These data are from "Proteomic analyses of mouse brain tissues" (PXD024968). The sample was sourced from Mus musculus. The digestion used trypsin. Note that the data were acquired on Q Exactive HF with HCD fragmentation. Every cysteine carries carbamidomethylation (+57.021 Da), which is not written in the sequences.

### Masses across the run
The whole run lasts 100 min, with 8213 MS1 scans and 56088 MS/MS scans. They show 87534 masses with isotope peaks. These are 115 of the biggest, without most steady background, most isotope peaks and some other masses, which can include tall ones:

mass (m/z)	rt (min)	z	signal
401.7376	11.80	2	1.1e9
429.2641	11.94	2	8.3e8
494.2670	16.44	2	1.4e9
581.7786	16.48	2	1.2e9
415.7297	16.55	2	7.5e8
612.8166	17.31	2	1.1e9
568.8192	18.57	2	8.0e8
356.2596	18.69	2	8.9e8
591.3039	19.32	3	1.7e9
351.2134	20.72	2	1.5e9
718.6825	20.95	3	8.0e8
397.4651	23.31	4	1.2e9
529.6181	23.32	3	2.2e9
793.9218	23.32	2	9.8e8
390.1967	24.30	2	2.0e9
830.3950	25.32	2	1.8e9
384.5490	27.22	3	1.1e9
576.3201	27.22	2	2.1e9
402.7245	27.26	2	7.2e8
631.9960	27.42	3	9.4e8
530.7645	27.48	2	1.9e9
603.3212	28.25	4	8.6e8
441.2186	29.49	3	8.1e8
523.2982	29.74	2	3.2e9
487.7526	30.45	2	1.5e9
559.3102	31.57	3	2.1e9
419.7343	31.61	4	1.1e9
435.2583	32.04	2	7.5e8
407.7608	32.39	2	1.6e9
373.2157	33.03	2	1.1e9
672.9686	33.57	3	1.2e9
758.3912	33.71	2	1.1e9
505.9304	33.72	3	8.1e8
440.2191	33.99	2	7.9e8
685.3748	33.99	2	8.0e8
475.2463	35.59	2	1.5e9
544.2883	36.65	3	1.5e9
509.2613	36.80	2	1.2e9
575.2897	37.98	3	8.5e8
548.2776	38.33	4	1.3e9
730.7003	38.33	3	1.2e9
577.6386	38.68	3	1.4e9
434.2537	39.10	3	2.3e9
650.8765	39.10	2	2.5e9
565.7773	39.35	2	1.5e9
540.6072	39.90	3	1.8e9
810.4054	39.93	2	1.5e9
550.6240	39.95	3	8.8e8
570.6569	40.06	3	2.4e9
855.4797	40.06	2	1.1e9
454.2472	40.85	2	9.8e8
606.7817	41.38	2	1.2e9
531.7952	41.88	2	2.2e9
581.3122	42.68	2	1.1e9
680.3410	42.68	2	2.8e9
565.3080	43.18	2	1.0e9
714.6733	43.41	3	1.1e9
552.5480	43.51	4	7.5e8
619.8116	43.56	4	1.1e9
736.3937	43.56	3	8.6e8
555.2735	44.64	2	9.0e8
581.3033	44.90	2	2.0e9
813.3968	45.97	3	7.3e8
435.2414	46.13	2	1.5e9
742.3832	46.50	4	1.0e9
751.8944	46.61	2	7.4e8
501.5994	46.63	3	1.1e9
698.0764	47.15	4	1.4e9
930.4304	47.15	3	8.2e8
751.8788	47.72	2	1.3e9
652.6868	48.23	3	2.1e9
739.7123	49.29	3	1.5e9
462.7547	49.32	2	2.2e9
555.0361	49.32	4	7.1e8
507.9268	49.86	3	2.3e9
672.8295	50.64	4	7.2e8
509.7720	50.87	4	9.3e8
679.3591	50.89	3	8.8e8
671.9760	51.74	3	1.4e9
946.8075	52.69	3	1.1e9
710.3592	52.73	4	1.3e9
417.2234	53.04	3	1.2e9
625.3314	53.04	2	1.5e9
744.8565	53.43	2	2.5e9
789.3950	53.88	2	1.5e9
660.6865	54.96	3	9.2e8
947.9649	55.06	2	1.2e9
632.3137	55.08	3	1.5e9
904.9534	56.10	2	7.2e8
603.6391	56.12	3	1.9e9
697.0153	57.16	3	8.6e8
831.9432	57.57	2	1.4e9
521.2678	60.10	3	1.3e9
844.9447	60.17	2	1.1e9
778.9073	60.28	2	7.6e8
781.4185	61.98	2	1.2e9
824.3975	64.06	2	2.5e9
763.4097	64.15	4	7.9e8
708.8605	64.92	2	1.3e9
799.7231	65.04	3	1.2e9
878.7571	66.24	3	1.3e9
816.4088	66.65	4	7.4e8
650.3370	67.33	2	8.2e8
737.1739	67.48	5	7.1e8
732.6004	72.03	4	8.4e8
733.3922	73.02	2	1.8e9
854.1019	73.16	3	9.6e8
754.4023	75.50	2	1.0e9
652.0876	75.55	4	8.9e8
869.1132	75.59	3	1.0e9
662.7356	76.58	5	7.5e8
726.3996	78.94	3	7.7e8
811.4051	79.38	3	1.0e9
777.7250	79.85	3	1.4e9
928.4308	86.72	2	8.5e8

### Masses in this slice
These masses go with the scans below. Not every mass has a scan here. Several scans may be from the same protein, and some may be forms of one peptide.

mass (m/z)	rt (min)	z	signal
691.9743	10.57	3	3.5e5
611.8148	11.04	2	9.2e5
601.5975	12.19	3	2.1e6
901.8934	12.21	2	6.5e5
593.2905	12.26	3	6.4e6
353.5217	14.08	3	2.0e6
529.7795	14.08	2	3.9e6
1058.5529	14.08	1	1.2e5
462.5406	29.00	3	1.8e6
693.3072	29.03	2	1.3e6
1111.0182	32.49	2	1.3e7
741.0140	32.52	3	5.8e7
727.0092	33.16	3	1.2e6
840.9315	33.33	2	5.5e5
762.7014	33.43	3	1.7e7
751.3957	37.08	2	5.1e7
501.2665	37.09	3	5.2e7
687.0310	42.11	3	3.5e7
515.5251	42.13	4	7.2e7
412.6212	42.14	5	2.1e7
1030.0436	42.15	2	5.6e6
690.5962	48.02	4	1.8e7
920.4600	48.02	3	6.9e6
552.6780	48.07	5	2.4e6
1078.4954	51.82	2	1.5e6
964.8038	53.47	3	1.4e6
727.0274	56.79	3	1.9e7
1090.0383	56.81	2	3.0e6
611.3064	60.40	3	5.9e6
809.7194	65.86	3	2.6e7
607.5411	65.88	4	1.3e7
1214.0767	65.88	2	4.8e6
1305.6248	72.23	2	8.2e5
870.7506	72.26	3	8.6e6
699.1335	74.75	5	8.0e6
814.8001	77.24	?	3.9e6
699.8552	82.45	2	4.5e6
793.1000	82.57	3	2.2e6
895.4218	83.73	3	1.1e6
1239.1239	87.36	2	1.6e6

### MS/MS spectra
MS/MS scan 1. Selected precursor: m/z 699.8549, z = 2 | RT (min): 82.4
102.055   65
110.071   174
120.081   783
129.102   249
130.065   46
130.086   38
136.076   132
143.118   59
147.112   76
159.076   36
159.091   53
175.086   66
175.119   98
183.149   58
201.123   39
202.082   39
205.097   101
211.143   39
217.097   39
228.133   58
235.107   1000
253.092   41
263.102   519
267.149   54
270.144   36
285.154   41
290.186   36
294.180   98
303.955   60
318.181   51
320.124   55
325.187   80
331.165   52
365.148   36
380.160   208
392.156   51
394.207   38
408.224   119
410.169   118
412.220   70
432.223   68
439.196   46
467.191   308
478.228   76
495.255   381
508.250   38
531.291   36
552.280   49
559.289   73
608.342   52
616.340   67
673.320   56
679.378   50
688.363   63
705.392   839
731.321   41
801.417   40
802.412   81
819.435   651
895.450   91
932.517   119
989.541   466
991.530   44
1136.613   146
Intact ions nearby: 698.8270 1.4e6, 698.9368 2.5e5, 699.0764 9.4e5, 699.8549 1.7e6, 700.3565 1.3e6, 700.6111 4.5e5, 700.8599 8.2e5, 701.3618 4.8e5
Best candidate: DFFGINPISNFK (very high)
Peak labels:
* 235.107 = a2
* 705.392 = y6
* 120.081 = imm(F)
* 819.435 = y7
* 263.102 = b2
* 989.541 = y9
* 495.255 = y4
* 467.191 = b4
* 129.102 = y1-H2O
* 1136.613 = y10
* 408.224 = y3
* 932.517 = y8
* 410.169 = b3
* 205.097 = int(FG)
* 294.180 = y2
* 802.412 = y7-NH3
* 325.187 = int(INP)
* 147.112 = y1
* 478.228 = y4-NH3
* 559.289 = int(PISNF)
* 412.220 = int(NPIS)
* 432.223 = int(FGIN)
* 688.363 = y6-NH3
* 183.149 = int(PI-CO)
* 228.133 = int(IN)
* 608.342 = y5
* 318.181 = int(FGI)
* 392.156 = b3-H2O
* 439.196 = a4
* 285.154 = int(GIN)
* 801.417 = y7-H2O
* 202.082 = int(SN)
* 201.123 = int(IS)
* 211.143 = int(PI)
* 130.086 = y1-NH3

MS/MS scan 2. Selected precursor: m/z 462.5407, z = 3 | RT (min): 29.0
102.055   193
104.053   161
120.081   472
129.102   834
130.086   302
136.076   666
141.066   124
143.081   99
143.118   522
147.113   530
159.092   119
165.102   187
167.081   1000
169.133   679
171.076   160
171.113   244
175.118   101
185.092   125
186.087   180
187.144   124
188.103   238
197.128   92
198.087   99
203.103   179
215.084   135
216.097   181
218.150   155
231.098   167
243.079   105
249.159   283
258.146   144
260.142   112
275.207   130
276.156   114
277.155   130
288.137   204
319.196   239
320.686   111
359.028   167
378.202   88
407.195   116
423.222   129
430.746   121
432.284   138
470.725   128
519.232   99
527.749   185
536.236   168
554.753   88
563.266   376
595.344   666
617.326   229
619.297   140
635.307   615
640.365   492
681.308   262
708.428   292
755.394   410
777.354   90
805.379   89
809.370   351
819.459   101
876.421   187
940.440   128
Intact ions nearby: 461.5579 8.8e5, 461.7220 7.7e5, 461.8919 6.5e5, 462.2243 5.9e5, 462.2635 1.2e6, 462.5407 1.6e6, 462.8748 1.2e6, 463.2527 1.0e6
Best candidate: EMANMKEEFEK (very high)
Peak labels:
* 129.102 = y1-H2O
* 147.113 = y1
* 120.081 = imm(F)
* 563.266 = y9²⁺
* 130.086 = y1-NH3
* 681.308 = y5
* 102.055 = a1
* 527.749 = y8²⁺
* 104.053 = imm(M)
* 258.146 = y2-H2O
* 423.222 = y3
* 940.440 = y7
* 470.725 = y7²⁺
* 276.156 = y2
* 243.079 = b2-H2O
* 519.232 = y8-NH3²⁺
* 554.753 = y9-NH3²⁺

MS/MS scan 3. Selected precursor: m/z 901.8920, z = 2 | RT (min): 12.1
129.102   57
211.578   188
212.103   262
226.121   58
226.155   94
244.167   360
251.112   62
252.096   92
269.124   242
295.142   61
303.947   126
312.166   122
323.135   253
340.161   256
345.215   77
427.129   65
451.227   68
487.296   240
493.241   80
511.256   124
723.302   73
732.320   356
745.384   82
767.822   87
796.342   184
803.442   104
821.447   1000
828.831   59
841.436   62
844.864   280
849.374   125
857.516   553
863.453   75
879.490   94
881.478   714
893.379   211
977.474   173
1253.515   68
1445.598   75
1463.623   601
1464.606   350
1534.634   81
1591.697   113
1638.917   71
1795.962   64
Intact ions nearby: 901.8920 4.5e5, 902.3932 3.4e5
Best candidate: NPGAPNCDKTGCGETPK (very high)
Peak labels:
* 1463.623 = y13
* 244.167 = y2
* 732.320 = y13²⁺
* 844.864 = y16²⁺
* 212.103 = b2
* 340.161 = b4
* 323.135 = b4-NH3
* 269.124 = b3
* 893.379 = precursor-NH3²⁺
* 796.342 = y15²⁺
* 977.474 = y9
* 849.374 = y8
* 312.166 = a4
* 1591.697 = y15
* 226.155 = y2-H2O
* 252.096 = b3-NH3
* 767.822 = y14²⁺
* 1534.634 = y14
* 345.215 = y3
* 1445.598 = y13-H2O
* 723.302 = y13-H2O²⁺
* 251.112 = b3-H2O
* 828.831 = b16²⁺
* 129.102 = y1-H2O

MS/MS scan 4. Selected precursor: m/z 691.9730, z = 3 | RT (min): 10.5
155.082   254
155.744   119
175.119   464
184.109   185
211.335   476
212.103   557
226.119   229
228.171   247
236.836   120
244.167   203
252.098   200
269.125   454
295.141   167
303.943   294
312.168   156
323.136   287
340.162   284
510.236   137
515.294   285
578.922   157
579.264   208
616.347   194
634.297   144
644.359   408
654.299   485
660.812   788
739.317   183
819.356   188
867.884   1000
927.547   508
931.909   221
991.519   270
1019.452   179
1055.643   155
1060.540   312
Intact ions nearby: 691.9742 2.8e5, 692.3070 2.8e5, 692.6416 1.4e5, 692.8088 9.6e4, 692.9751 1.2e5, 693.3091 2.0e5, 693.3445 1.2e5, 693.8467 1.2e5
Relative to scan 3, this peptide measures about 271.13 Da heavier. The peaks in common include that scan's b2, b3 and b4. Moved by the same mass, divided by the ion's charge: that scan's y2 to 515.294 (y4 here), y3 to 616.347 (y5 here), y13²⁺ to 867.884 (y15²⁺ here), y15²⁺ to 931.909 (y17²⁺ here).
Best candidate: NPGAPNCDKTGCGETPKN(deam)R (high)
Peak labels:
* 867.884 = y15²⁺
* 212.103 = b2
* 175.119 = y1
* 269.125 = b3
* 323.136 = b4-NH3
* 515.294 = y4
* 340.162 = b4
* 155.082 = int(PG)
* 226.119 = int(PGA)
* 931.909 = y17²⁺
* 252.098 = b3-NH3
* 616.347 = y5
* 819.356 = y14²⁺
* 184.109 = a2
* 1019.452 = y9
* 312.168 = a4
* 510.236 = y9²⁺

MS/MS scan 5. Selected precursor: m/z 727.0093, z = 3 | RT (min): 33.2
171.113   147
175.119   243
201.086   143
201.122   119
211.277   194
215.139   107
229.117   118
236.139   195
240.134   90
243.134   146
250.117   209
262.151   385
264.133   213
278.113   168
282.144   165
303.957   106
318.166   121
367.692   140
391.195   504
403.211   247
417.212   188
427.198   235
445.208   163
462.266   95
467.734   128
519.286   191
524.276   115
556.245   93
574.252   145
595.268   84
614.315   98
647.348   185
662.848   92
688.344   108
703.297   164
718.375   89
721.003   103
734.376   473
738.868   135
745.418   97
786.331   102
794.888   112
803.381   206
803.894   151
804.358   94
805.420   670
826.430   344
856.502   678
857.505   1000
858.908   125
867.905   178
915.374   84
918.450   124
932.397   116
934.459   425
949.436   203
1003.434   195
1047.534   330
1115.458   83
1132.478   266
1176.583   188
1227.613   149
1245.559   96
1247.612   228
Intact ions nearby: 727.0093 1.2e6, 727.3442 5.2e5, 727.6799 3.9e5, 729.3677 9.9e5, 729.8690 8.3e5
Best candidate: QKYEETH(ox)AELEASQKESR (moderate)
Peak labels:
* 805.420 = y7
* 391.195 = y3
* 734.376 = y6
* 934.459 = y8
* 262.151 = y2
* 1047.534 = y9
* 1132.478 = b9
* 403.211 = y7²⁺
* 175.119 = y1
* 1247.612 = y11
* 1003.434 = b8
* 519.286 = y4
* 1176.583 = y10
* 647.348 = y5
* 243.134 = int(EL)
* 201.086 = int(AE)
* 367.692 = y6²⁺
* 467.734 = y8²⁺
* 932.397 = b7
* 524.276 = y9²⁺
* 215.139 = int(EL-CO)
* 721.003 = precursor-H2O³⁺
* 1245.559 = b10
* 240.134 = b2-NH3
* 915.374 = b7-NH3
* 1115.458 = b9-NH3

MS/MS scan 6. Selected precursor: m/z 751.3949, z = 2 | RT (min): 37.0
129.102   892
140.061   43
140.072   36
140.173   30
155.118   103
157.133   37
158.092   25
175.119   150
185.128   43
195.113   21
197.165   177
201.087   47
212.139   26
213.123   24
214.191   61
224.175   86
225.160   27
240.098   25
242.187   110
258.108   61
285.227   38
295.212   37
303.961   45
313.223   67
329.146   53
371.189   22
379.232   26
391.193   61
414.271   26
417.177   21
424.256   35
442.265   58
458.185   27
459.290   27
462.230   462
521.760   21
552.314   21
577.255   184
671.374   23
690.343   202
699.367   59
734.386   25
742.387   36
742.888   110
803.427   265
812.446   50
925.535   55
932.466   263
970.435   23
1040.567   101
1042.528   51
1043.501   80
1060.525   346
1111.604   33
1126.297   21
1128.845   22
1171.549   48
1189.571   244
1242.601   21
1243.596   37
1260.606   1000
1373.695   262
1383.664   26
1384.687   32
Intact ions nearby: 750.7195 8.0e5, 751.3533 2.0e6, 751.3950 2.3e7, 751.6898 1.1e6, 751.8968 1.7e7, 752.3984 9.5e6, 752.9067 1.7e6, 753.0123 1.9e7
Best candidate: KIAEQELLDASER (very high)
Peak labels:
* 1260.606 = y11
* 462.230 = y4
* 1060.525 = y9
* 803.427 = y7
* 932.466 = y8
* 1373.695 = y12
* 1189.571 = y10
* 690.343 = y6
* 577.255 = y5
* 175.119 = y1
* 742.888 = precursor-NH3²⁺
* 242.187 = b2
* 1040.567 = b9
* 224.175 = b2-H2O
* 1043.501 = y9-NH3
* 313.223 = b3
* 214.191 = a2
* 391.193 = y3
* 258.108 = int(EQ)
* 699.367 = b6
* 442.265 = b4
* 925.535 = b8
* 329.146 = int(AEQ)
* 1042.528 = y9-H2O
* 812.446 = b7
* 1171.549 = y10-H2O
* 201.087 = int(AE)
* 185.128 = int(IA)
* 285.227 = a3
* 295.212 = b3-H2O
* 157.133 = int(IA-CO)
* 742.387 = precursor-H2O²⁺
* 424.256 = b4-H2O
* 1111.604 = b10
* 458.185 = int(AEQE)
* 225.160 = b2-NH3
* 414.271 = a4
* 240.098 = int(EQ-H2O)
* 158.092 = y1-NH3
* 671.374 = a6
* 521.760 = y9-H2O²⁺
* 1242.601 = y11-H2O
* 552.314 = b5-H2O

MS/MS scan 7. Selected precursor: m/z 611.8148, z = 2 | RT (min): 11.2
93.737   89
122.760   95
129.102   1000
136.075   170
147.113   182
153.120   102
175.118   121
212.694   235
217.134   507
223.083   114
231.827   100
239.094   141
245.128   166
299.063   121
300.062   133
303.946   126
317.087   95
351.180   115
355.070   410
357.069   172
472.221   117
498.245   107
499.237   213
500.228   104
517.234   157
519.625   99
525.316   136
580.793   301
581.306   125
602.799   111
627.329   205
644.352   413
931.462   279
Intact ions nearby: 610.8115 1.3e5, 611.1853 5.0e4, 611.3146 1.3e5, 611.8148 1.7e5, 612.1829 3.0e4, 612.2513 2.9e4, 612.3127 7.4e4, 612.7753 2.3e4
Best candidate: no reliable match

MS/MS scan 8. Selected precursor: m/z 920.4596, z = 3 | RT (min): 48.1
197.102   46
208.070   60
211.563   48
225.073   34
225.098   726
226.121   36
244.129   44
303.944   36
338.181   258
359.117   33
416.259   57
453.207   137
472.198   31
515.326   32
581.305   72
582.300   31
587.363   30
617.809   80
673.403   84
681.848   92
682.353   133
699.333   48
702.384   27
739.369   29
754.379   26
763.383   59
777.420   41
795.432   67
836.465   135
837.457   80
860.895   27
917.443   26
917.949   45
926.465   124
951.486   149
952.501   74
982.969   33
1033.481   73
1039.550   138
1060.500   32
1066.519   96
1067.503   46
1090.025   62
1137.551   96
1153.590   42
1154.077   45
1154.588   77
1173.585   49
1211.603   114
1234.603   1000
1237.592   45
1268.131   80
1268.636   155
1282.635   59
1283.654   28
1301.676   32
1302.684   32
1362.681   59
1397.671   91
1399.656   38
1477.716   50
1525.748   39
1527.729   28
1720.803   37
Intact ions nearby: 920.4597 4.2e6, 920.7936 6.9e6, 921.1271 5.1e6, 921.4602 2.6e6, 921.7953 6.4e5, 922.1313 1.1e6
Best candidate: SHIDKTLMLNEDKPADDYSAVLQR (very high)
Peak labels:
* 1234.603 = y11
* 225.098 = b2
* 338.181 = b3
* 1268.636 = y22²⁺+i
* 951.486 = y8
* 1039.550 = b9
* 453.207 = b4
* 836.465 = y7
* 682.353 = b6
* 926.465 = b8
* 1211.603 = y21²⁺
* 1066.519 = y9
* 1137.551 = y10
* 681.848 = y12²⁺
* 1397.671 = b12
* 673.403 = y6
* 1268.131 = y22²⁺
* 617.809 = y11²⁺
* 1154.588 = y20²⁺+i
* 581.305 = b5
* 795.432 = b7
* 1090.025 = y19²⁺
* 1362.681 = y12
* 763.383 = b13²⁺
* 1282.635 = b11
* 416.259 = y3
* 1477.716 = y13
* 699.333 = b12²⁺
* 197.102 = a2
* 917.949 = y16²⁺+i
* 1154.077 = y20²⁺
* 244.129 = int(DK)
* 1153.590 = b10
* 777.420 = b7-H2O
* 1525.748 = b13
* 1720.803 = y15
* 982.969 = y17²⁺
* 359.117 = int(NED)
* 515.326 = y4
* 472.198 = int(LNED)
* 739.369 = y13²⁺
* 860.895 = y15²⁺
* 754.379 = b13-H2O²⁺
* 917.443 = y16²⁺

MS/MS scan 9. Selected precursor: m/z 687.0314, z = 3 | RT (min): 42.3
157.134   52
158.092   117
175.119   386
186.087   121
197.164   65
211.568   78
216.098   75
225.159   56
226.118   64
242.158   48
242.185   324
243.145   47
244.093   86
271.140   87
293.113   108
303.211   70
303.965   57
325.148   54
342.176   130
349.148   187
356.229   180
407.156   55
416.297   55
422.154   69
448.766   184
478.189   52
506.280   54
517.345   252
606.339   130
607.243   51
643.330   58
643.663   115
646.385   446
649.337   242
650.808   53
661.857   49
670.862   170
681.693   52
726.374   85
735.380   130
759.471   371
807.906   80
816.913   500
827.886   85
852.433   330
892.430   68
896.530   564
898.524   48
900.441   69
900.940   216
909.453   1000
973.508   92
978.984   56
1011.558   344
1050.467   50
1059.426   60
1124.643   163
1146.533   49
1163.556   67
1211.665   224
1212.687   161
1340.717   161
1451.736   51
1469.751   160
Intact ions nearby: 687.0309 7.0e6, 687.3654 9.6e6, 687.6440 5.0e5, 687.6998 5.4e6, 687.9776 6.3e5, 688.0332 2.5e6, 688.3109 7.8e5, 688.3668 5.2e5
Best candidate: IKNAYEESLDHLETLKR (very high)
Peak labels:
* 909.453 = y15²⁺
* 896.530 = y7
* 816.913 = y13²⁺
* 646.385 = y5
* 175.119 = y1
* 759.471 = y6
* 1011.558 = y8
* 852.433 = y14²⁺
* 242.185 = b2
* 517.345 = y4
* 649.337 = y16³⁺
* 1211.665 = y10
* 900.940 = y15-NH3²⁺
* 349.148 = int(NAY)
* 448.766 = y7²⁺
* 356.229 = b3
* 670.862 = y11²⁺
* 1124.643 = y9
* 1340.717 = y11
* 1469.751 = y12
* 735.380 = y12²⁺
* 606.339 = y10²⁺
* 186.087 = int(NA)
* 158.092 = y1-NH3
* 293.113 = int(YE)
* 973.508 = y16²⁺
* 726.374 = y12-H2O²⁺
* 807.906 = y13-H2O²⁺
* 303.211 = y2
* 422.154 = int(YEE)
* 900.441 = y15-H2O²⁺
* 1163.556 = b10
* 225.159 = b2-NH3
* 416.297 = y3
* 506.280 = y8²⁺
* 650.808 = b11²⁺
* 478.189 = int(NAYE)
* 1451.736 = y12-H2O
* 661.857 = y11-H2O²⁺
* 1146.533 = b10-NH3
* 243.145 = int(KN)

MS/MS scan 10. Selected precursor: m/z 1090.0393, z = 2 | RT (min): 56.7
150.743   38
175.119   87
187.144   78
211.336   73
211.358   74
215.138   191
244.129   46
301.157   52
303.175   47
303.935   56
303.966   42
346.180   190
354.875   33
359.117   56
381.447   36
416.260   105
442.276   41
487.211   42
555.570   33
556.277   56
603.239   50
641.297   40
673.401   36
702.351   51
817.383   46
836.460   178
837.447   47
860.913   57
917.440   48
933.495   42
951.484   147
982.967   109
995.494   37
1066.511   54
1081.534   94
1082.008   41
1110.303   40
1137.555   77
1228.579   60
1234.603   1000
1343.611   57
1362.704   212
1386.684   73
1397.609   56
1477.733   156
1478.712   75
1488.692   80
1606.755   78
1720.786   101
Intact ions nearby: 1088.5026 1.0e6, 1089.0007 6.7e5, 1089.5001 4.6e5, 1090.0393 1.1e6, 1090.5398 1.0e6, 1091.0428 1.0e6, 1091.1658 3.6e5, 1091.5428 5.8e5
Compared with scan 8, the neutral mass is about 580.29 Da lighter. The peaks in common include that scan's y10, y11, y12, y13, y15, y15²⁺, y16²⁺ and y17²⁺. Shifted by that mass: scan 8's b7 to 215.138 (b2 here), b8 to 346.180 (b3 here), b11 to 702.351 (b6 here), b12 to 817.383 (b7 here).
Best candidate: TLMLNEDKPADDYSAVLQR (very high)
Peak labels:
* 1234.603 = y11
* 1362.704 = y12
* 215.138 = b2
* 346.180 = b3
* 836.460 = y7
* 1477.733 = y13
* 951.484 = y8
* 982.967 = y17²⁺
* 416.260 = y3
* 1720.786 = y15
* 1081.534 = precursor-NH3²⁺
* 175.119 = y1
* 1488.692 = b13-H2O
* 187.144 = a2
* 1606.755 = y14
* 1137.555 = y10
* 1228.579 = b11
* 1343.611 = b12
* 860.913 = y15²⁺
* 359.117 = int(NED)
* 556.277 = b5-NH3
* 1066.511 = y9
* 702.351 = b6
* 917.440 = y16²⁺
* 303.175 = y2
* 244.129 = int(DK)
* 817.383 = b7
* 487.211 = int(NEDK)
* 933.495 = y8-H2O
* 673.401 = y6

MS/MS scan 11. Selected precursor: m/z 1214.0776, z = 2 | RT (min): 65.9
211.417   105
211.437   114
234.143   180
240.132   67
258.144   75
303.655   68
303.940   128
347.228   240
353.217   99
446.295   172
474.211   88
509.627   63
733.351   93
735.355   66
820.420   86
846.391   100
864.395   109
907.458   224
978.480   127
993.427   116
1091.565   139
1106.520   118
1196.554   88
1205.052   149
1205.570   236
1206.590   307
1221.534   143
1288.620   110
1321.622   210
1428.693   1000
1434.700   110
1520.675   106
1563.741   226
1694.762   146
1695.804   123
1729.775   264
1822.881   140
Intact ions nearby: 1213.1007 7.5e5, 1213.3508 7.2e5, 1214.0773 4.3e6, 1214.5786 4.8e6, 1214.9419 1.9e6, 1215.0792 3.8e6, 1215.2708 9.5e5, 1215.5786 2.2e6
Best candidate: EKSEMKMEIDDLASNMEVISK (very high)
Peak labels:
* 1206.590 = y11
* 347.228 = y3
* 1205.570 = precursor-NH3²⁺
* 1563.741 = y14
* 907.458 = y8
* 1321.622 = y12
* 234.143 = y2
* 446.295 = y4
* 1205.052 = precursor-H2O²⁺
* 1694.762 = y15
* 1221.534 = b10
* 1822.881 = y16
* 1091.565 = y10
* 978.480 = y9
* 1106.520 = b9
* 993.427 = b8
* 1434.700 = y13
* 864.395 = b7
* 1520.675 = b13
* 846.391 = b7-H2O
* 733.351 = b6
* 474.211 = b4
* 820.420 = y7
* 258.144 = b2
* 240.132 = b2-H2O

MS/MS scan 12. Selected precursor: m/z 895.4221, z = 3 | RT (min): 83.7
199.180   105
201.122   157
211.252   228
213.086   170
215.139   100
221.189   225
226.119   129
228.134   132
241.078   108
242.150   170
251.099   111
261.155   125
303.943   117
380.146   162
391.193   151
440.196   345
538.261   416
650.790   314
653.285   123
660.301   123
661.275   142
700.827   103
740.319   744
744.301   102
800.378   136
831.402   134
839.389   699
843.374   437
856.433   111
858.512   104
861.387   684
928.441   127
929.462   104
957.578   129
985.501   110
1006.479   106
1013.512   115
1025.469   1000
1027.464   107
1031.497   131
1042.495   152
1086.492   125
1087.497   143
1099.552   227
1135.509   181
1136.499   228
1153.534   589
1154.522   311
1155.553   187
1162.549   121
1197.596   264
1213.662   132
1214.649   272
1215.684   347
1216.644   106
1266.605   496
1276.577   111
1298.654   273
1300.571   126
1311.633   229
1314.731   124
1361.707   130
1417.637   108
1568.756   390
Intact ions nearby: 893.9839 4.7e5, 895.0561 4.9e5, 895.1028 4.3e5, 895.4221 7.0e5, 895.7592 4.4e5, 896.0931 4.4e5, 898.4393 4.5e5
Best candidate: SWSHYTVPAGMTVIQWVSDFSER selected as M+1 (high)
Peak labels:
* 1025.469 = y8
* 740.319 = y6
* 839.389 = y7
* 861.387 = b7
* 1153.534 = y9
* 1266.605 = y10
* 843.374 = b7-H2O
* 538.261 = y4
* 650.790 = b12-H2O²⁺
* 1136.499 = y9-NH3
* 1135.509 = y9-H2O
* 242.150 = int(IQ)
* 201.122 = int(TV)
* 391.193 = y3
* 1087.497 = b10+i
* 661.275 = b5
* 226.119 = int(PAG)
* 1300.571 = b12-H2O
* 1086.492 = b10
* 653.285 = y5
* 1417.637 = b13
* 744.301 = b6-H2O

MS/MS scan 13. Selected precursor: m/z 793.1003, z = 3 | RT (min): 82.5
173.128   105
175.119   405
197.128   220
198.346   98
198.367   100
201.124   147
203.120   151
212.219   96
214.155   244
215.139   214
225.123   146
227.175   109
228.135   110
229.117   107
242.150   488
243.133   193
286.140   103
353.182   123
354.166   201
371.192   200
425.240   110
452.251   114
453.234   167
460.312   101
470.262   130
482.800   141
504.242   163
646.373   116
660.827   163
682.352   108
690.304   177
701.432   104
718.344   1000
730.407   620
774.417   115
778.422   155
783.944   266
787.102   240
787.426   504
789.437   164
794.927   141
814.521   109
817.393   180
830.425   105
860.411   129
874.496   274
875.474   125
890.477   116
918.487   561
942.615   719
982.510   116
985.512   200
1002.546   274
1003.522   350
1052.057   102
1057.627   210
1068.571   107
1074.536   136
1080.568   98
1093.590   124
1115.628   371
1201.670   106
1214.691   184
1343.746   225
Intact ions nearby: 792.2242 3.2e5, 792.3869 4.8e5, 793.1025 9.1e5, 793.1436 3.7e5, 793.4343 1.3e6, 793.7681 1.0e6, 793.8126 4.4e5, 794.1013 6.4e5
Best candidate: AGLLGLLEEMRDDKLAQLITR plus a sodium ion in place of a proton (+21.982 Da), site not determined (low)
Peak labels:
* 718.344 = b13²⁺
* 942.615 = y8
* 730.407 = y12²⁺
* 918.487 = b9
* 787.426 = precursor-NH3³⁺
* 242.150 = b3
* 175.119 = y1
* 1003.522 = y17-NH3²⁺
* 214.155 = a3
* 787.102 = precursor-H2O³⁺
* 197.128 = int(IT-H2O)
* 215.139 = int(IT)
* 1057.627 = y9
* 789.437 = b8
* 660.827 = b12²⁺
* 794.927 = y13²⁺
* 1093.590 = b20-NH3²⁺
* 227.175 = int(LL)
* 814.521 = y7
* 1068.571 = y18²⁺
* 830.425 = b15-NH3²⁺
* 701.432 = y6

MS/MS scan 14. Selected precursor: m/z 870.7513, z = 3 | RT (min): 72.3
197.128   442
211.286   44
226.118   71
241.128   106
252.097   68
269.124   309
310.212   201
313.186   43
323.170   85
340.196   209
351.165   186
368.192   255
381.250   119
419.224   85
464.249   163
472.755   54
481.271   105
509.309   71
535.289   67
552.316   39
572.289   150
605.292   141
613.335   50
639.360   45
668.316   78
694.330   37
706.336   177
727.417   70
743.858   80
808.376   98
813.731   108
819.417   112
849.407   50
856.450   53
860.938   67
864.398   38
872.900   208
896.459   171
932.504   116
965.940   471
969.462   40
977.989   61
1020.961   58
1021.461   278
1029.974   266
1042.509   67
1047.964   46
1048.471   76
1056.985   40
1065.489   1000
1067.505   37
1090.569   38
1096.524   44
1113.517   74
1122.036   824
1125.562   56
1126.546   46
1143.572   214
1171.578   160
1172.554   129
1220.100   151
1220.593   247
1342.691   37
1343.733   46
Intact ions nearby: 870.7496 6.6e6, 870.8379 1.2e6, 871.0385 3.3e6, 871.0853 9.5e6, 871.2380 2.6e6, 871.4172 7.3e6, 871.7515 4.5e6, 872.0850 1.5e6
Best candidate: GNPVIAQWEEVEDASEEAPLRDR (very high)
Peak labels:
* 1065.489 = y18²⁺
* 1122.036 = y19²⁺
* 965.940 = y16²⁺
* 197.128 = int(PV)
* 269.124 = b3
* 1021.461 = y17-NH3²⁺
* 1029.974 = y17²⁺
* 368.192 = b4
* 1220.593 = y21²⁺+i
* 1143.572 = y10
* 340.196 = a4
* 872.900 = y15²⁺
* 310.212 = int(PVI)
* 351.165 = b4-NH3
* 464.249 = b5-NH3
* 1171.578 = y20²⁺
* 1220.100 = y21²⁺
* 572.289 = y10²⁺
* 381.250 = int(PVIA)
* 813.731 = y21³⁺
* 241.128 = a3
* 481.271 = b5
* 808.376 = y14²⁺
* 743.858 = y13²⁺
* 1113.517 = y19-NH3²⁺
* 509.309 = int(PVIAQ)
* 727.417 = y6
* 252.097 = b3-NH3
* 535.289 = b6-NH3
* 1020.961 = y17-H2O²⁺
* 1125.562 = y10-H2O
* 856.450 = y7
* 1126.546 = y10-NH3
* 639.360 = y5-NH3
* 313.186 = int(IAQ)
* 1056.985 = y18-NH3²⁺
* 552.316 = b6
* 864.398 = y15-NH3²⁺
* 694.330 = y12²⁺

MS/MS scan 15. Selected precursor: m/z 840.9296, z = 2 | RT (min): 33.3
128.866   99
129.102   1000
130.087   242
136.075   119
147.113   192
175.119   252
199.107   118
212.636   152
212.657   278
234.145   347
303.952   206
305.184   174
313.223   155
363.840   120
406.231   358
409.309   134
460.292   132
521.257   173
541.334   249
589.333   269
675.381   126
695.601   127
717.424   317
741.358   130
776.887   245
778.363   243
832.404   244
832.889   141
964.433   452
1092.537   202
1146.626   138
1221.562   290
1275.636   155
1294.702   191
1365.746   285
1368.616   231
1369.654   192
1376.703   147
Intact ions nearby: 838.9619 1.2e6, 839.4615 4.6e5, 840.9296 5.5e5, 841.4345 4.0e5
Best candidate: KALFEKWEQDTASK (very high)
Peak labels:
* 129.102 = y1-H2O
* 964.433 = y8
* 406.231 = y4
* 234.145 = y2
* 717.424 = b6
* 1221.562 = y10
* 589.333 = b5
* 776.887 = y13²⁺
* 832.404 = precursor-NH3²⁺
* 778.363 = y7
* 130.087 = y1-NH3
* 1368.616 = y11
* 1092.537 = y9
* 147.113 = y1
* 305.184 = y3
* 521.257 = y5
* 1275.636 = b10
* 313.223 = b3
* 1376.703 = b11
* 460.292 = b4
* 741.358 = y12²⁺

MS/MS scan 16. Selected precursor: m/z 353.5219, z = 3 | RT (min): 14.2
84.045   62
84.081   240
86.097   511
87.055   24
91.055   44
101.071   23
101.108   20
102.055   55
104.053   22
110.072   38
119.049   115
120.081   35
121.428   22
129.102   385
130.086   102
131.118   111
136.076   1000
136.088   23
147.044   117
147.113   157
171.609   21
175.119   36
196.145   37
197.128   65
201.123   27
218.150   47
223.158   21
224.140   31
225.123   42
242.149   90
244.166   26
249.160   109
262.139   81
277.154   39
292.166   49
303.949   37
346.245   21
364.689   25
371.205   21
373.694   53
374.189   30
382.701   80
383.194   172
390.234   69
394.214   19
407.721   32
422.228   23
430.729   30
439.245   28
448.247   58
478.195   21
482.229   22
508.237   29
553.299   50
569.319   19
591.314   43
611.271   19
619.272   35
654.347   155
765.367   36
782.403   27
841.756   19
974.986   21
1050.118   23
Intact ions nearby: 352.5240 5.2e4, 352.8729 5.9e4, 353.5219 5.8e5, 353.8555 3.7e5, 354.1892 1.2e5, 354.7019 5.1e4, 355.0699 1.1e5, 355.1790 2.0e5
Best candidate: YLQTYKDK (very high)
Peak labels:
* 136.076 = imm(Y)
* 86.097 = imm(L/I)
* 129.102 = y1-H2O
* 84.081 = imm(K-NH3)
* 383.194 = y6-NH3²⁺
* 147.113 = y1
* 654.347 = y5
* 249.160 = a2
* 130.086 = y1-NH3
* 242.149 = int(LQ)
* 262.139 = y2
* 382.701 = y6-H2O²⁺
* 390.234 = y3
* 84.045 = imm(Q-NH3)
* 448.247 = y7²⁺
* 553.299 = y4
* 292.166 = int(YK)
* 277.154 = b2
* 508.237 = int(TYKD)
* 439.245 = y7-H2O²⁺
* 782.403 = y6
* 101.071 = imm(Q)
* 101.108 = imm(K)

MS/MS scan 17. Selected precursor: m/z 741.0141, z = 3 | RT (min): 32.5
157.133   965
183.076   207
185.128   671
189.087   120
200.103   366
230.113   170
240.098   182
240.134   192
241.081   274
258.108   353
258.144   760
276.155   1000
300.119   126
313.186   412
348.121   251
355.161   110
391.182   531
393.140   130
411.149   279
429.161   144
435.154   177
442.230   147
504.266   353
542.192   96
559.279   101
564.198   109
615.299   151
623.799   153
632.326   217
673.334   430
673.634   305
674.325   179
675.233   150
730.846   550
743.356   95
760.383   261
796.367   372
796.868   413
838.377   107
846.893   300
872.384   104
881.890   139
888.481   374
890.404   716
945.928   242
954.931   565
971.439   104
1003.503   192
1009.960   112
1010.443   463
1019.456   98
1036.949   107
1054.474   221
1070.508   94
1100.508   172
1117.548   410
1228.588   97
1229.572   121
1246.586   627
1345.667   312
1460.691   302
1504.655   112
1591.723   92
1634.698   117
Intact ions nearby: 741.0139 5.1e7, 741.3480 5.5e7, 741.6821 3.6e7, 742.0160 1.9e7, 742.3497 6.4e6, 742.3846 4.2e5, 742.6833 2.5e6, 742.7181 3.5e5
Best candidate: LAQESTMDVENDKQQLDEK (very high)
Peak labels:
* 276.155 = y2
* 157.133 = a2
* 258.144 = y2-H2O
* 890.404 = y15²⁺
* 185.128 = b2
* 1246.586 = y10
* 954.931 = y16²⁺
* 730.846 = y12²⁺
* 391.182 = y3
* 1010.443 = y17-NH3²⁺
* 673.334 = y11²⁺
* 796.868 = y13²⁺+i
* 313.186 = b3
* 1117.548 = y9
* 888.481 = y7
* 796.367 = y13²⁺
* 200.103 = int(AQ)
* 504.266 = y4
* 258.108 = int(QE)
* 1345.667 = y11
* 1460.691 = y12
* 846.893 = y14²⁺
* 760.383 = y6
* 348.121 = int(TMD)
* 945.928 = y16-H2O²⁺
* 1054.474 = y18²⁺
* 632.326 = y5
* 1003.503 = y8
* 240.098 = int(QE-H2O)
* 435.154 = int(STMD)
* 230.113 = int(QE-CO)
* 623.799 = y10²⁺
* 615.299 = y5-NH3
* 442.230 = b4
* 881.890 = y15-NH3²⁺
* 1229.572 = y10-NH3
* 189.087 = int(ST)
* 1009.960 = y17-H2O²⁺
* 838.377 = y14-NH3²⁺
* 559.279 = y9²⁺
* 1228.588 = y10-H2O
* 743.356 = y6-NH3
* 1591.723 = y13

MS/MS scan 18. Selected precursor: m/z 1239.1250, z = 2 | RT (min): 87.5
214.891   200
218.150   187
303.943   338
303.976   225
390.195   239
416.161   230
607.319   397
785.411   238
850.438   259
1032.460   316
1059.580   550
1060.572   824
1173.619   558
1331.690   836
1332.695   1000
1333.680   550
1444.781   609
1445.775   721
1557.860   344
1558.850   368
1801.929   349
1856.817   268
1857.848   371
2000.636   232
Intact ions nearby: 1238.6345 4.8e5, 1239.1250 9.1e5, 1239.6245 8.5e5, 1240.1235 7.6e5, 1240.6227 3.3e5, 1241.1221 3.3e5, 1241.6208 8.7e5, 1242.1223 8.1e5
Best candidate: none found

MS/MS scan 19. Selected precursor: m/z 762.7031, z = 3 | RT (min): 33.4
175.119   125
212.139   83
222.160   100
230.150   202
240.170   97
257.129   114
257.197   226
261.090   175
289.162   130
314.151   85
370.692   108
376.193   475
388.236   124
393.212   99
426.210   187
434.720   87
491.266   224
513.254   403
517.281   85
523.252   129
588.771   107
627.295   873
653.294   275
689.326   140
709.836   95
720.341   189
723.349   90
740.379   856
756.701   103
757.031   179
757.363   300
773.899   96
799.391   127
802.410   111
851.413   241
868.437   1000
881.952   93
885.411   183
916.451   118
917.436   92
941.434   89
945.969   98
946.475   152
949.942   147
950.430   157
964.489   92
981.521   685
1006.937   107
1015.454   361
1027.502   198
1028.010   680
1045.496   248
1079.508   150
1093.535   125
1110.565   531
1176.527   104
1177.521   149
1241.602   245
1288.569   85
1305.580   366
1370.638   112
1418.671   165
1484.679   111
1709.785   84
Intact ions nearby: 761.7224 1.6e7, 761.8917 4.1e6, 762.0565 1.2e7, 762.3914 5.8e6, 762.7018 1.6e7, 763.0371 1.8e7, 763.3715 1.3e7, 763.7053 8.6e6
Best candidate: KKMEGDLNEMEIQLNHSNR (very high)
Peak labels:
* 868.437 = y7
* 627.295 = y5
* 740.379 = y6
* 981.521 = y8
* 1110.565 = y9
* 376.193 = y3
* 513.254 = y4
* 1305.580 = b11
* 1015.454 = y17²⁺
* 757.363 = precursor-NH3³⁺+i
* 653.294 = b11²⁺
* 1045.496 = b9
* 1241.602 = y10
* 851.413 = y7-NH3
* 257.197 = b2
* 491.266 = y8²⁺
* 426.210 = y7-NH3²⁺
* 885.411 = y15²⁺
* 757.031 = precursor-NH3³⁺
* 261.090 = int(ME)
* 1418.671 = b12
* 1079.508 = y18²⁺
* 1177.521 = b10+i
* 949.942 = y16²⁺
* 689.326 = b6
* 289.162 = y2
* 523.252 = b9²⁺
* 799.391 = y13²⁺
* 175.119 = y1
* 1093.535 = y9-NH3
* 388.236 = b3
* 916.451 = b8
* 257.129 = y4²⁺
* 1370.638 = y11
* 802.410 = b7
* 1484.679 = y12
* 370.692 = y6²⁺
* 1006.937 = y17-NH3²⁺
* 588.771 = b10²⁺
* 1176.527 = b10
* 756.701 = precursor-H2O³⁺
* 240.170 = b2-NH3
* 709.836 = b12²⁺
* 964.489 = y8-NH3
* 723.349 = y6-NH3
* 434.720 = y7²⁺
* 314.151 = y5²⁺
* 517.281 = b4

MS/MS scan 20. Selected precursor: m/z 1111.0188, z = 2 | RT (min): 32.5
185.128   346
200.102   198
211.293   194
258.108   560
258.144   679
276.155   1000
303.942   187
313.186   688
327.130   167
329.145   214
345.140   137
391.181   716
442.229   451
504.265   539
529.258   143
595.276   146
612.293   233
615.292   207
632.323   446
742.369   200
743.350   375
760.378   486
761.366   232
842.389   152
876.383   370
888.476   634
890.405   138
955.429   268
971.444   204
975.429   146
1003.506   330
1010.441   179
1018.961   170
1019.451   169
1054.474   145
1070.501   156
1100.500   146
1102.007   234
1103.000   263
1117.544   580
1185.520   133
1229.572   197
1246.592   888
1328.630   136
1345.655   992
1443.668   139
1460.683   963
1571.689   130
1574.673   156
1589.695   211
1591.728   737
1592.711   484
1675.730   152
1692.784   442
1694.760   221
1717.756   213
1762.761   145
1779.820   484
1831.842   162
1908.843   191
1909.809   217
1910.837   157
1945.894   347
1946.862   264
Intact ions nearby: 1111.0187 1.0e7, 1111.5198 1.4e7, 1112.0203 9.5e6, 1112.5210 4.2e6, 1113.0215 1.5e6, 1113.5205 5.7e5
Same neutral mass as scan 17, at another charge and at about the same time. The peaks in common include scan 17's y8, y9, y10, y11, y12, y13, y15²⁺ and y18²⁺.
Best candidate: LAQESTMDVENDKQQLDEK (very high)
Peak labels:
* 276.155 = y2
* 1345.655 = y11
* 1460.683 = y12
* 1246.592 = y10
* 1591.728 = y13
* 391.181 = y3
* 313.186 = b3
* 258.144 = y2-H2O
* 888.476 = y7
* 1117.544 = y9
* 258.108 = int(QE)
* 504.265 = y4
* 760.378 = y6
* 1779.820 = y15
* 442.229 = b4
* 632.323 = y5
* 1692.784 = y14
* 876.383 = b8
* 1945.894 = b17
* 185.128 = b2
* 1003.506 = y8
* 1102.007 = precursor-H2O²⁺
* 612.293 = b6-H2O
* 329.145 = int(AQE)
* 1717.756 = b15
* 1589.695 = b14
* 615.292 = y5-NH3
* 742.369 = y6-H2O
* 200.102 = int(AQ)
* 1229.572 = y10-NH3
* 1908.843 = y16
* 1010.441 = y17-NH3²⁺
* 1018.961 = y17²⁺
* 327.130 = int(QES-H2O)
* 1675.730 = y14-NH3
* 1054.474 = y18²⁺
* 1762.761 = y15-NH3
* 529.258 = b5
* 890.405 = y15²⁺
* 345.140 = int(QES)
* 1328.630 = y11-NH3
* 1571.689 = b14-H2O

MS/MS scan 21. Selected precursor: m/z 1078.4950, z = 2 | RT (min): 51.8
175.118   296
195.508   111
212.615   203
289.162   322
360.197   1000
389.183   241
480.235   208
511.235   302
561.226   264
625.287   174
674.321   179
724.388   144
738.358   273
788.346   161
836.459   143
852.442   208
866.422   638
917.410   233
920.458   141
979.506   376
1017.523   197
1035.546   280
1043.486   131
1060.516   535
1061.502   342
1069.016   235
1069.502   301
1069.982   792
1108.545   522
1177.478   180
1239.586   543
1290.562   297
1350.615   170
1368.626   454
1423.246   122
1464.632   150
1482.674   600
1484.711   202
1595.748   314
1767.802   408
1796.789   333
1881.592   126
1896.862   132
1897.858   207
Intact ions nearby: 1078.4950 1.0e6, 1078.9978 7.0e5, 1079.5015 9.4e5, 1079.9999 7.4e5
Best candidate: KMEGDLNEME(-h2o)IQLNH(ox)SNR (very low)
Peak labels:
* 1069.982 = precursor-NH3²⁺
* 866.422 = y7-H2O
* 1482.674 = y12
* 1239.586 = y10
* 1108.545 = y9
* 1368.626 = y11
* 1767.802 = y15
* 979.506 = y8-H2O
* 289.162 = y2
* 1595.748 = y13
* 511.235 = y4-H2O
* 1069.502 = precursor-H2O²⁺
* 175.118 = y1
* 738.358 = y6-H2O
* 561.226 = b5
* 389.183 = b3
* 917.410 = b8
* 1897.858 = y16+i
* 674.321 = b6
* 625.287 = y5-H2O
* 1350.615 = y11-H2O
* 788.346 = b7
* 1896.862 = y16

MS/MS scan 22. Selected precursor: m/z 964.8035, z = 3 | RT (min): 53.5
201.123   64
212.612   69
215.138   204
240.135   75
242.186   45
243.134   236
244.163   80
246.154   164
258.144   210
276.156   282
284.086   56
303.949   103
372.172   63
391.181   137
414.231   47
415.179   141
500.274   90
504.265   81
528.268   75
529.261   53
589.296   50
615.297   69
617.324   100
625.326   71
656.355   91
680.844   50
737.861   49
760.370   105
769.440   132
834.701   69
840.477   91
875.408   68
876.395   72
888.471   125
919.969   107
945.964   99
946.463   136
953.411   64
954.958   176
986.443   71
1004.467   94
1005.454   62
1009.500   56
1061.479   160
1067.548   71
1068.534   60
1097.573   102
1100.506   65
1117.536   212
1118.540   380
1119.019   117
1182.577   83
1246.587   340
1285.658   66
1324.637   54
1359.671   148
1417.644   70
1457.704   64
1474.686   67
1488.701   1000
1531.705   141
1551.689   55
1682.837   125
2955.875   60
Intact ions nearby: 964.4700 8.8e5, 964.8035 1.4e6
Against scan 20, this peptide measures about 671.37 Da heavier. Shared peaks include scan 20's y2, y3, y4, y6, y7, y9 and y10.
Best candidate: LEGDLKLAQESTM(ox)DVENDKQQLDEK (high)
Peak labels:
* 1246.587 = y10
* 276.156 = y2
* 243.134 = b2
* 1117.536 = y9
* 258.144 = y2-H2O
* 215.138 = a2
* 415.179 = b4
* 391.181 = y3
* 769.440 = b7
* 888.471 = y7
* 1119.019 = y19²⁺
* 760.370 = y6
* 1097.573 = b10
* 656.355 = b6
* 840.477 = b8
* 504.265 = y4
* 528.268 = b5
* 615.297 = y5-NH3
* 1285.658 = b12
* 1100.506 = y9-NH3
* 414.231 = int(GDLK)

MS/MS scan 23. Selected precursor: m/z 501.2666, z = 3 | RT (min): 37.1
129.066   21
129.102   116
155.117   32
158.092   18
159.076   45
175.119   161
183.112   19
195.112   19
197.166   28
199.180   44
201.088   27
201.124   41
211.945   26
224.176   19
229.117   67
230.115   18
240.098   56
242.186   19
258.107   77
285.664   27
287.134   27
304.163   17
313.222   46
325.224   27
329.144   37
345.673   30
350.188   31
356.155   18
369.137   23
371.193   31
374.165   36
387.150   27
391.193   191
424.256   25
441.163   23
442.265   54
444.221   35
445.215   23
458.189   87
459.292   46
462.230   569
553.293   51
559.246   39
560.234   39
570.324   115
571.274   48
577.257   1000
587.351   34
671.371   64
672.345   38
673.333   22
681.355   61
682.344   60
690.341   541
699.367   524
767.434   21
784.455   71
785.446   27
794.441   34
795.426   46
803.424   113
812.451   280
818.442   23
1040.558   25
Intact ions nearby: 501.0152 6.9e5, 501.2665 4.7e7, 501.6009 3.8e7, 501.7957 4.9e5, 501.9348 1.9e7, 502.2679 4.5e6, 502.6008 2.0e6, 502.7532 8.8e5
The same neutral mass as scan 6, in a different charge state and at about the same time. The peaks in common include that scan's b7, b9, y1, y3, y4, y5, y6 and y7.
Best candidate: KIAEQELLDASER (very high)
Peak labels:
* 577.257 = y5
* 462.230 = y4
* 690.341 = y6
* 699.367 = b6
* 812.451 = b7
* 391.193 = y3
* 175.119 = y1
* 570.324 = b5
* 803.424 = y7
* 458.189 = int(AEQE)
* 258.107 = int(EQ)
* 784.455 = a7
* 229.117 = int(LD)
* 671.371 = a6
* 681.355 = b6-H2O
* 682.344 = b6-NH3
* 240.098 = int(EQ-H2O)
* 442.265 = b4
* 553.293 = b5-NH3
* 313.222 = b3
* 795.426 = b7-NH3
* 159.076 = int(AS)
* 201.124 = int(LD-CO)
* 560.234 = y5-NH3
* 559.246 = y5-H2O
* 329.144 = int(AEQ)
* 374.165 = y3-NH3
* 444.221 = y4-H2O
* 794.441 = b7-H2O
* 350.188 = b6²⁺
* 371.193 = int(QEL)
* 345.673 = y6²⁺
* 201.088 = int(AE)
* 287.134 = y2-NH3
* 285.664 = b5²⁺
* 387.150 = int(EQE)
* 424.256 = b4-H2O
* 1040.558 = b9
* 369.137 = int(EQE-H2O)
* 242.186 = b2
* 224.176 = b2-H2O
* 158.092 = y1-NH3
* 230.115 = int(EQ-CO)
* 304.163 = y2

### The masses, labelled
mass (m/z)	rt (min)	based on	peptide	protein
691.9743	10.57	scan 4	NPGAPNCDKTGCGETPKN(deam)R	Srl
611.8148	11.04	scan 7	no label	-
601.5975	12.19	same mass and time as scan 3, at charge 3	NPGAPNCDKTGCGETPK	Srl
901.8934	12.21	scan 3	NPGAPNCDKTGCGETPK	Srl
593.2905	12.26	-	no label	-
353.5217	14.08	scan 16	YLQTYKDK	Srl
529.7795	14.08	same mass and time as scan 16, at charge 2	YLQTYKDK	Srl
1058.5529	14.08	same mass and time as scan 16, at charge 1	YLQTYKDK	Srl
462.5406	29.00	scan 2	EMANMKEEFEK	Myh1
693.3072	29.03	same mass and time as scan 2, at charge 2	EMANMKEEFEK	Myh1
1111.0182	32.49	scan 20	LAQESTMDVENDKQQLDEK	Myh1
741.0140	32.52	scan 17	LAQESTMDVENDKQQLDEK	Myh1
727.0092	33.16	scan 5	QKYEETH(ox)AELEASQKESR (uncertain)	Myh1, if the peptide is right
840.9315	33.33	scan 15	KALFEKWEQDTASK	Smtnl2
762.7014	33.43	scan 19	KKMEGDLNEMEIQLNHSNR	Myh1 (or a close relative)
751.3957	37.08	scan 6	KIAEQELLDASER	Myh1 (or a close relative)
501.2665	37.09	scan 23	KIAEQELLDASER	Myh1 (or a close relative)
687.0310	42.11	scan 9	IKNAYEESLDHLETLKR	Myh1
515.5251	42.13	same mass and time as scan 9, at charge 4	IKNAYEESLDHLETLKR	Myh1
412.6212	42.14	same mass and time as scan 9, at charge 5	IKNAYEESLDHLETLKR	Myh1
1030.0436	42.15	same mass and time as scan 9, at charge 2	IKNAYEESLDHLETLKR	Myh1
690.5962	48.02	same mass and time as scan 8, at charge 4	SHIDKTLMLNEDKPADDYSAVLQR	Srl
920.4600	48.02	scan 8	SHIDKTLMLNEDKPADDYSAVLQR	Srl
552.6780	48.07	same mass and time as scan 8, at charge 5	SHIDKTLMLNEDKPADDYSAVLQR	Srl
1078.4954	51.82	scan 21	KMEGDLNEME(-h2o)IQLNH(ox)SNR (only a guess)	Myh1 (or a close relative), if the peptide is right
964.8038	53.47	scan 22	LEGDLKLAQESTM(ox)DVENDKQQLDEK	Myh1
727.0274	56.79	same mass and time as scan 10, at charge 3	TLMLNEDKPADDYSAVLQR	Srl
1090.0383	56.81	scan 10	TLMLNEDKPADDYSAVLQR	Srl
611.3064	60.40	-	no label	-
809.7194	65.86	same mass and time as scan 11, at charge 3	EKSEMKMEIDDLASNMEVISK	Myh1
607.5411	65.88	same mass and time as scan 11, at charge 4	EKSEMKMEIDDLASNMEVISK	Myh1
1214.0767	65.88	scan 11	EKSEMKMEIDDLASNMEVISK	Myh1
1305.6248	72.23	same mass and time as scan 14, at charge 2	GNPVIAQWEEVEDASEEAPLRDR	a variant or close relative of Srl
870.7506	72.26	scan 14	GNPVIAQWEEVEDASEEAPLRDR	a variant or close relative of Srl
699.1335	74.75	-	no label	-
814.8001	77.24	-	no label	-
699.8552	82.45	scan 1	DFFGINPISNFK	Srl
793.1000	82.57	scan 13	AGLLGLLEEMRDDKLAQLITR with a sodium ion in place of a proton (+21.982 Da); the site is not settled (only a guess)	Myh1 (or a close relative), if the peptide is right
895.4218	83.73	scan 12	SWSHYTVPAGMTVIQWVSDFSER selected as M+1	Dync1h1
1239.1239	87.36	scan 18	no label	-

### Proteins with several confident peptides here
- Scans 1, 3, 4, 8, 10, 14 and 16: 7 peptides of Sarcalumenin (Srl, Q7TQ48) or of its close relatives.
- Scans 2, 6, 9, 11, 17, 19, 20, 22 and 23: 7 peptides of Myosin-1 (Myh1, Q5SX40). These scans cover residues 855-865, 1062-1086, 1227-1247, 1491-1507, 1623-1641 and 1707-1719 of its 1942 residues. 2 of the peptides could also come from a close relative. Scans 5, 13 and 21 may belong here too.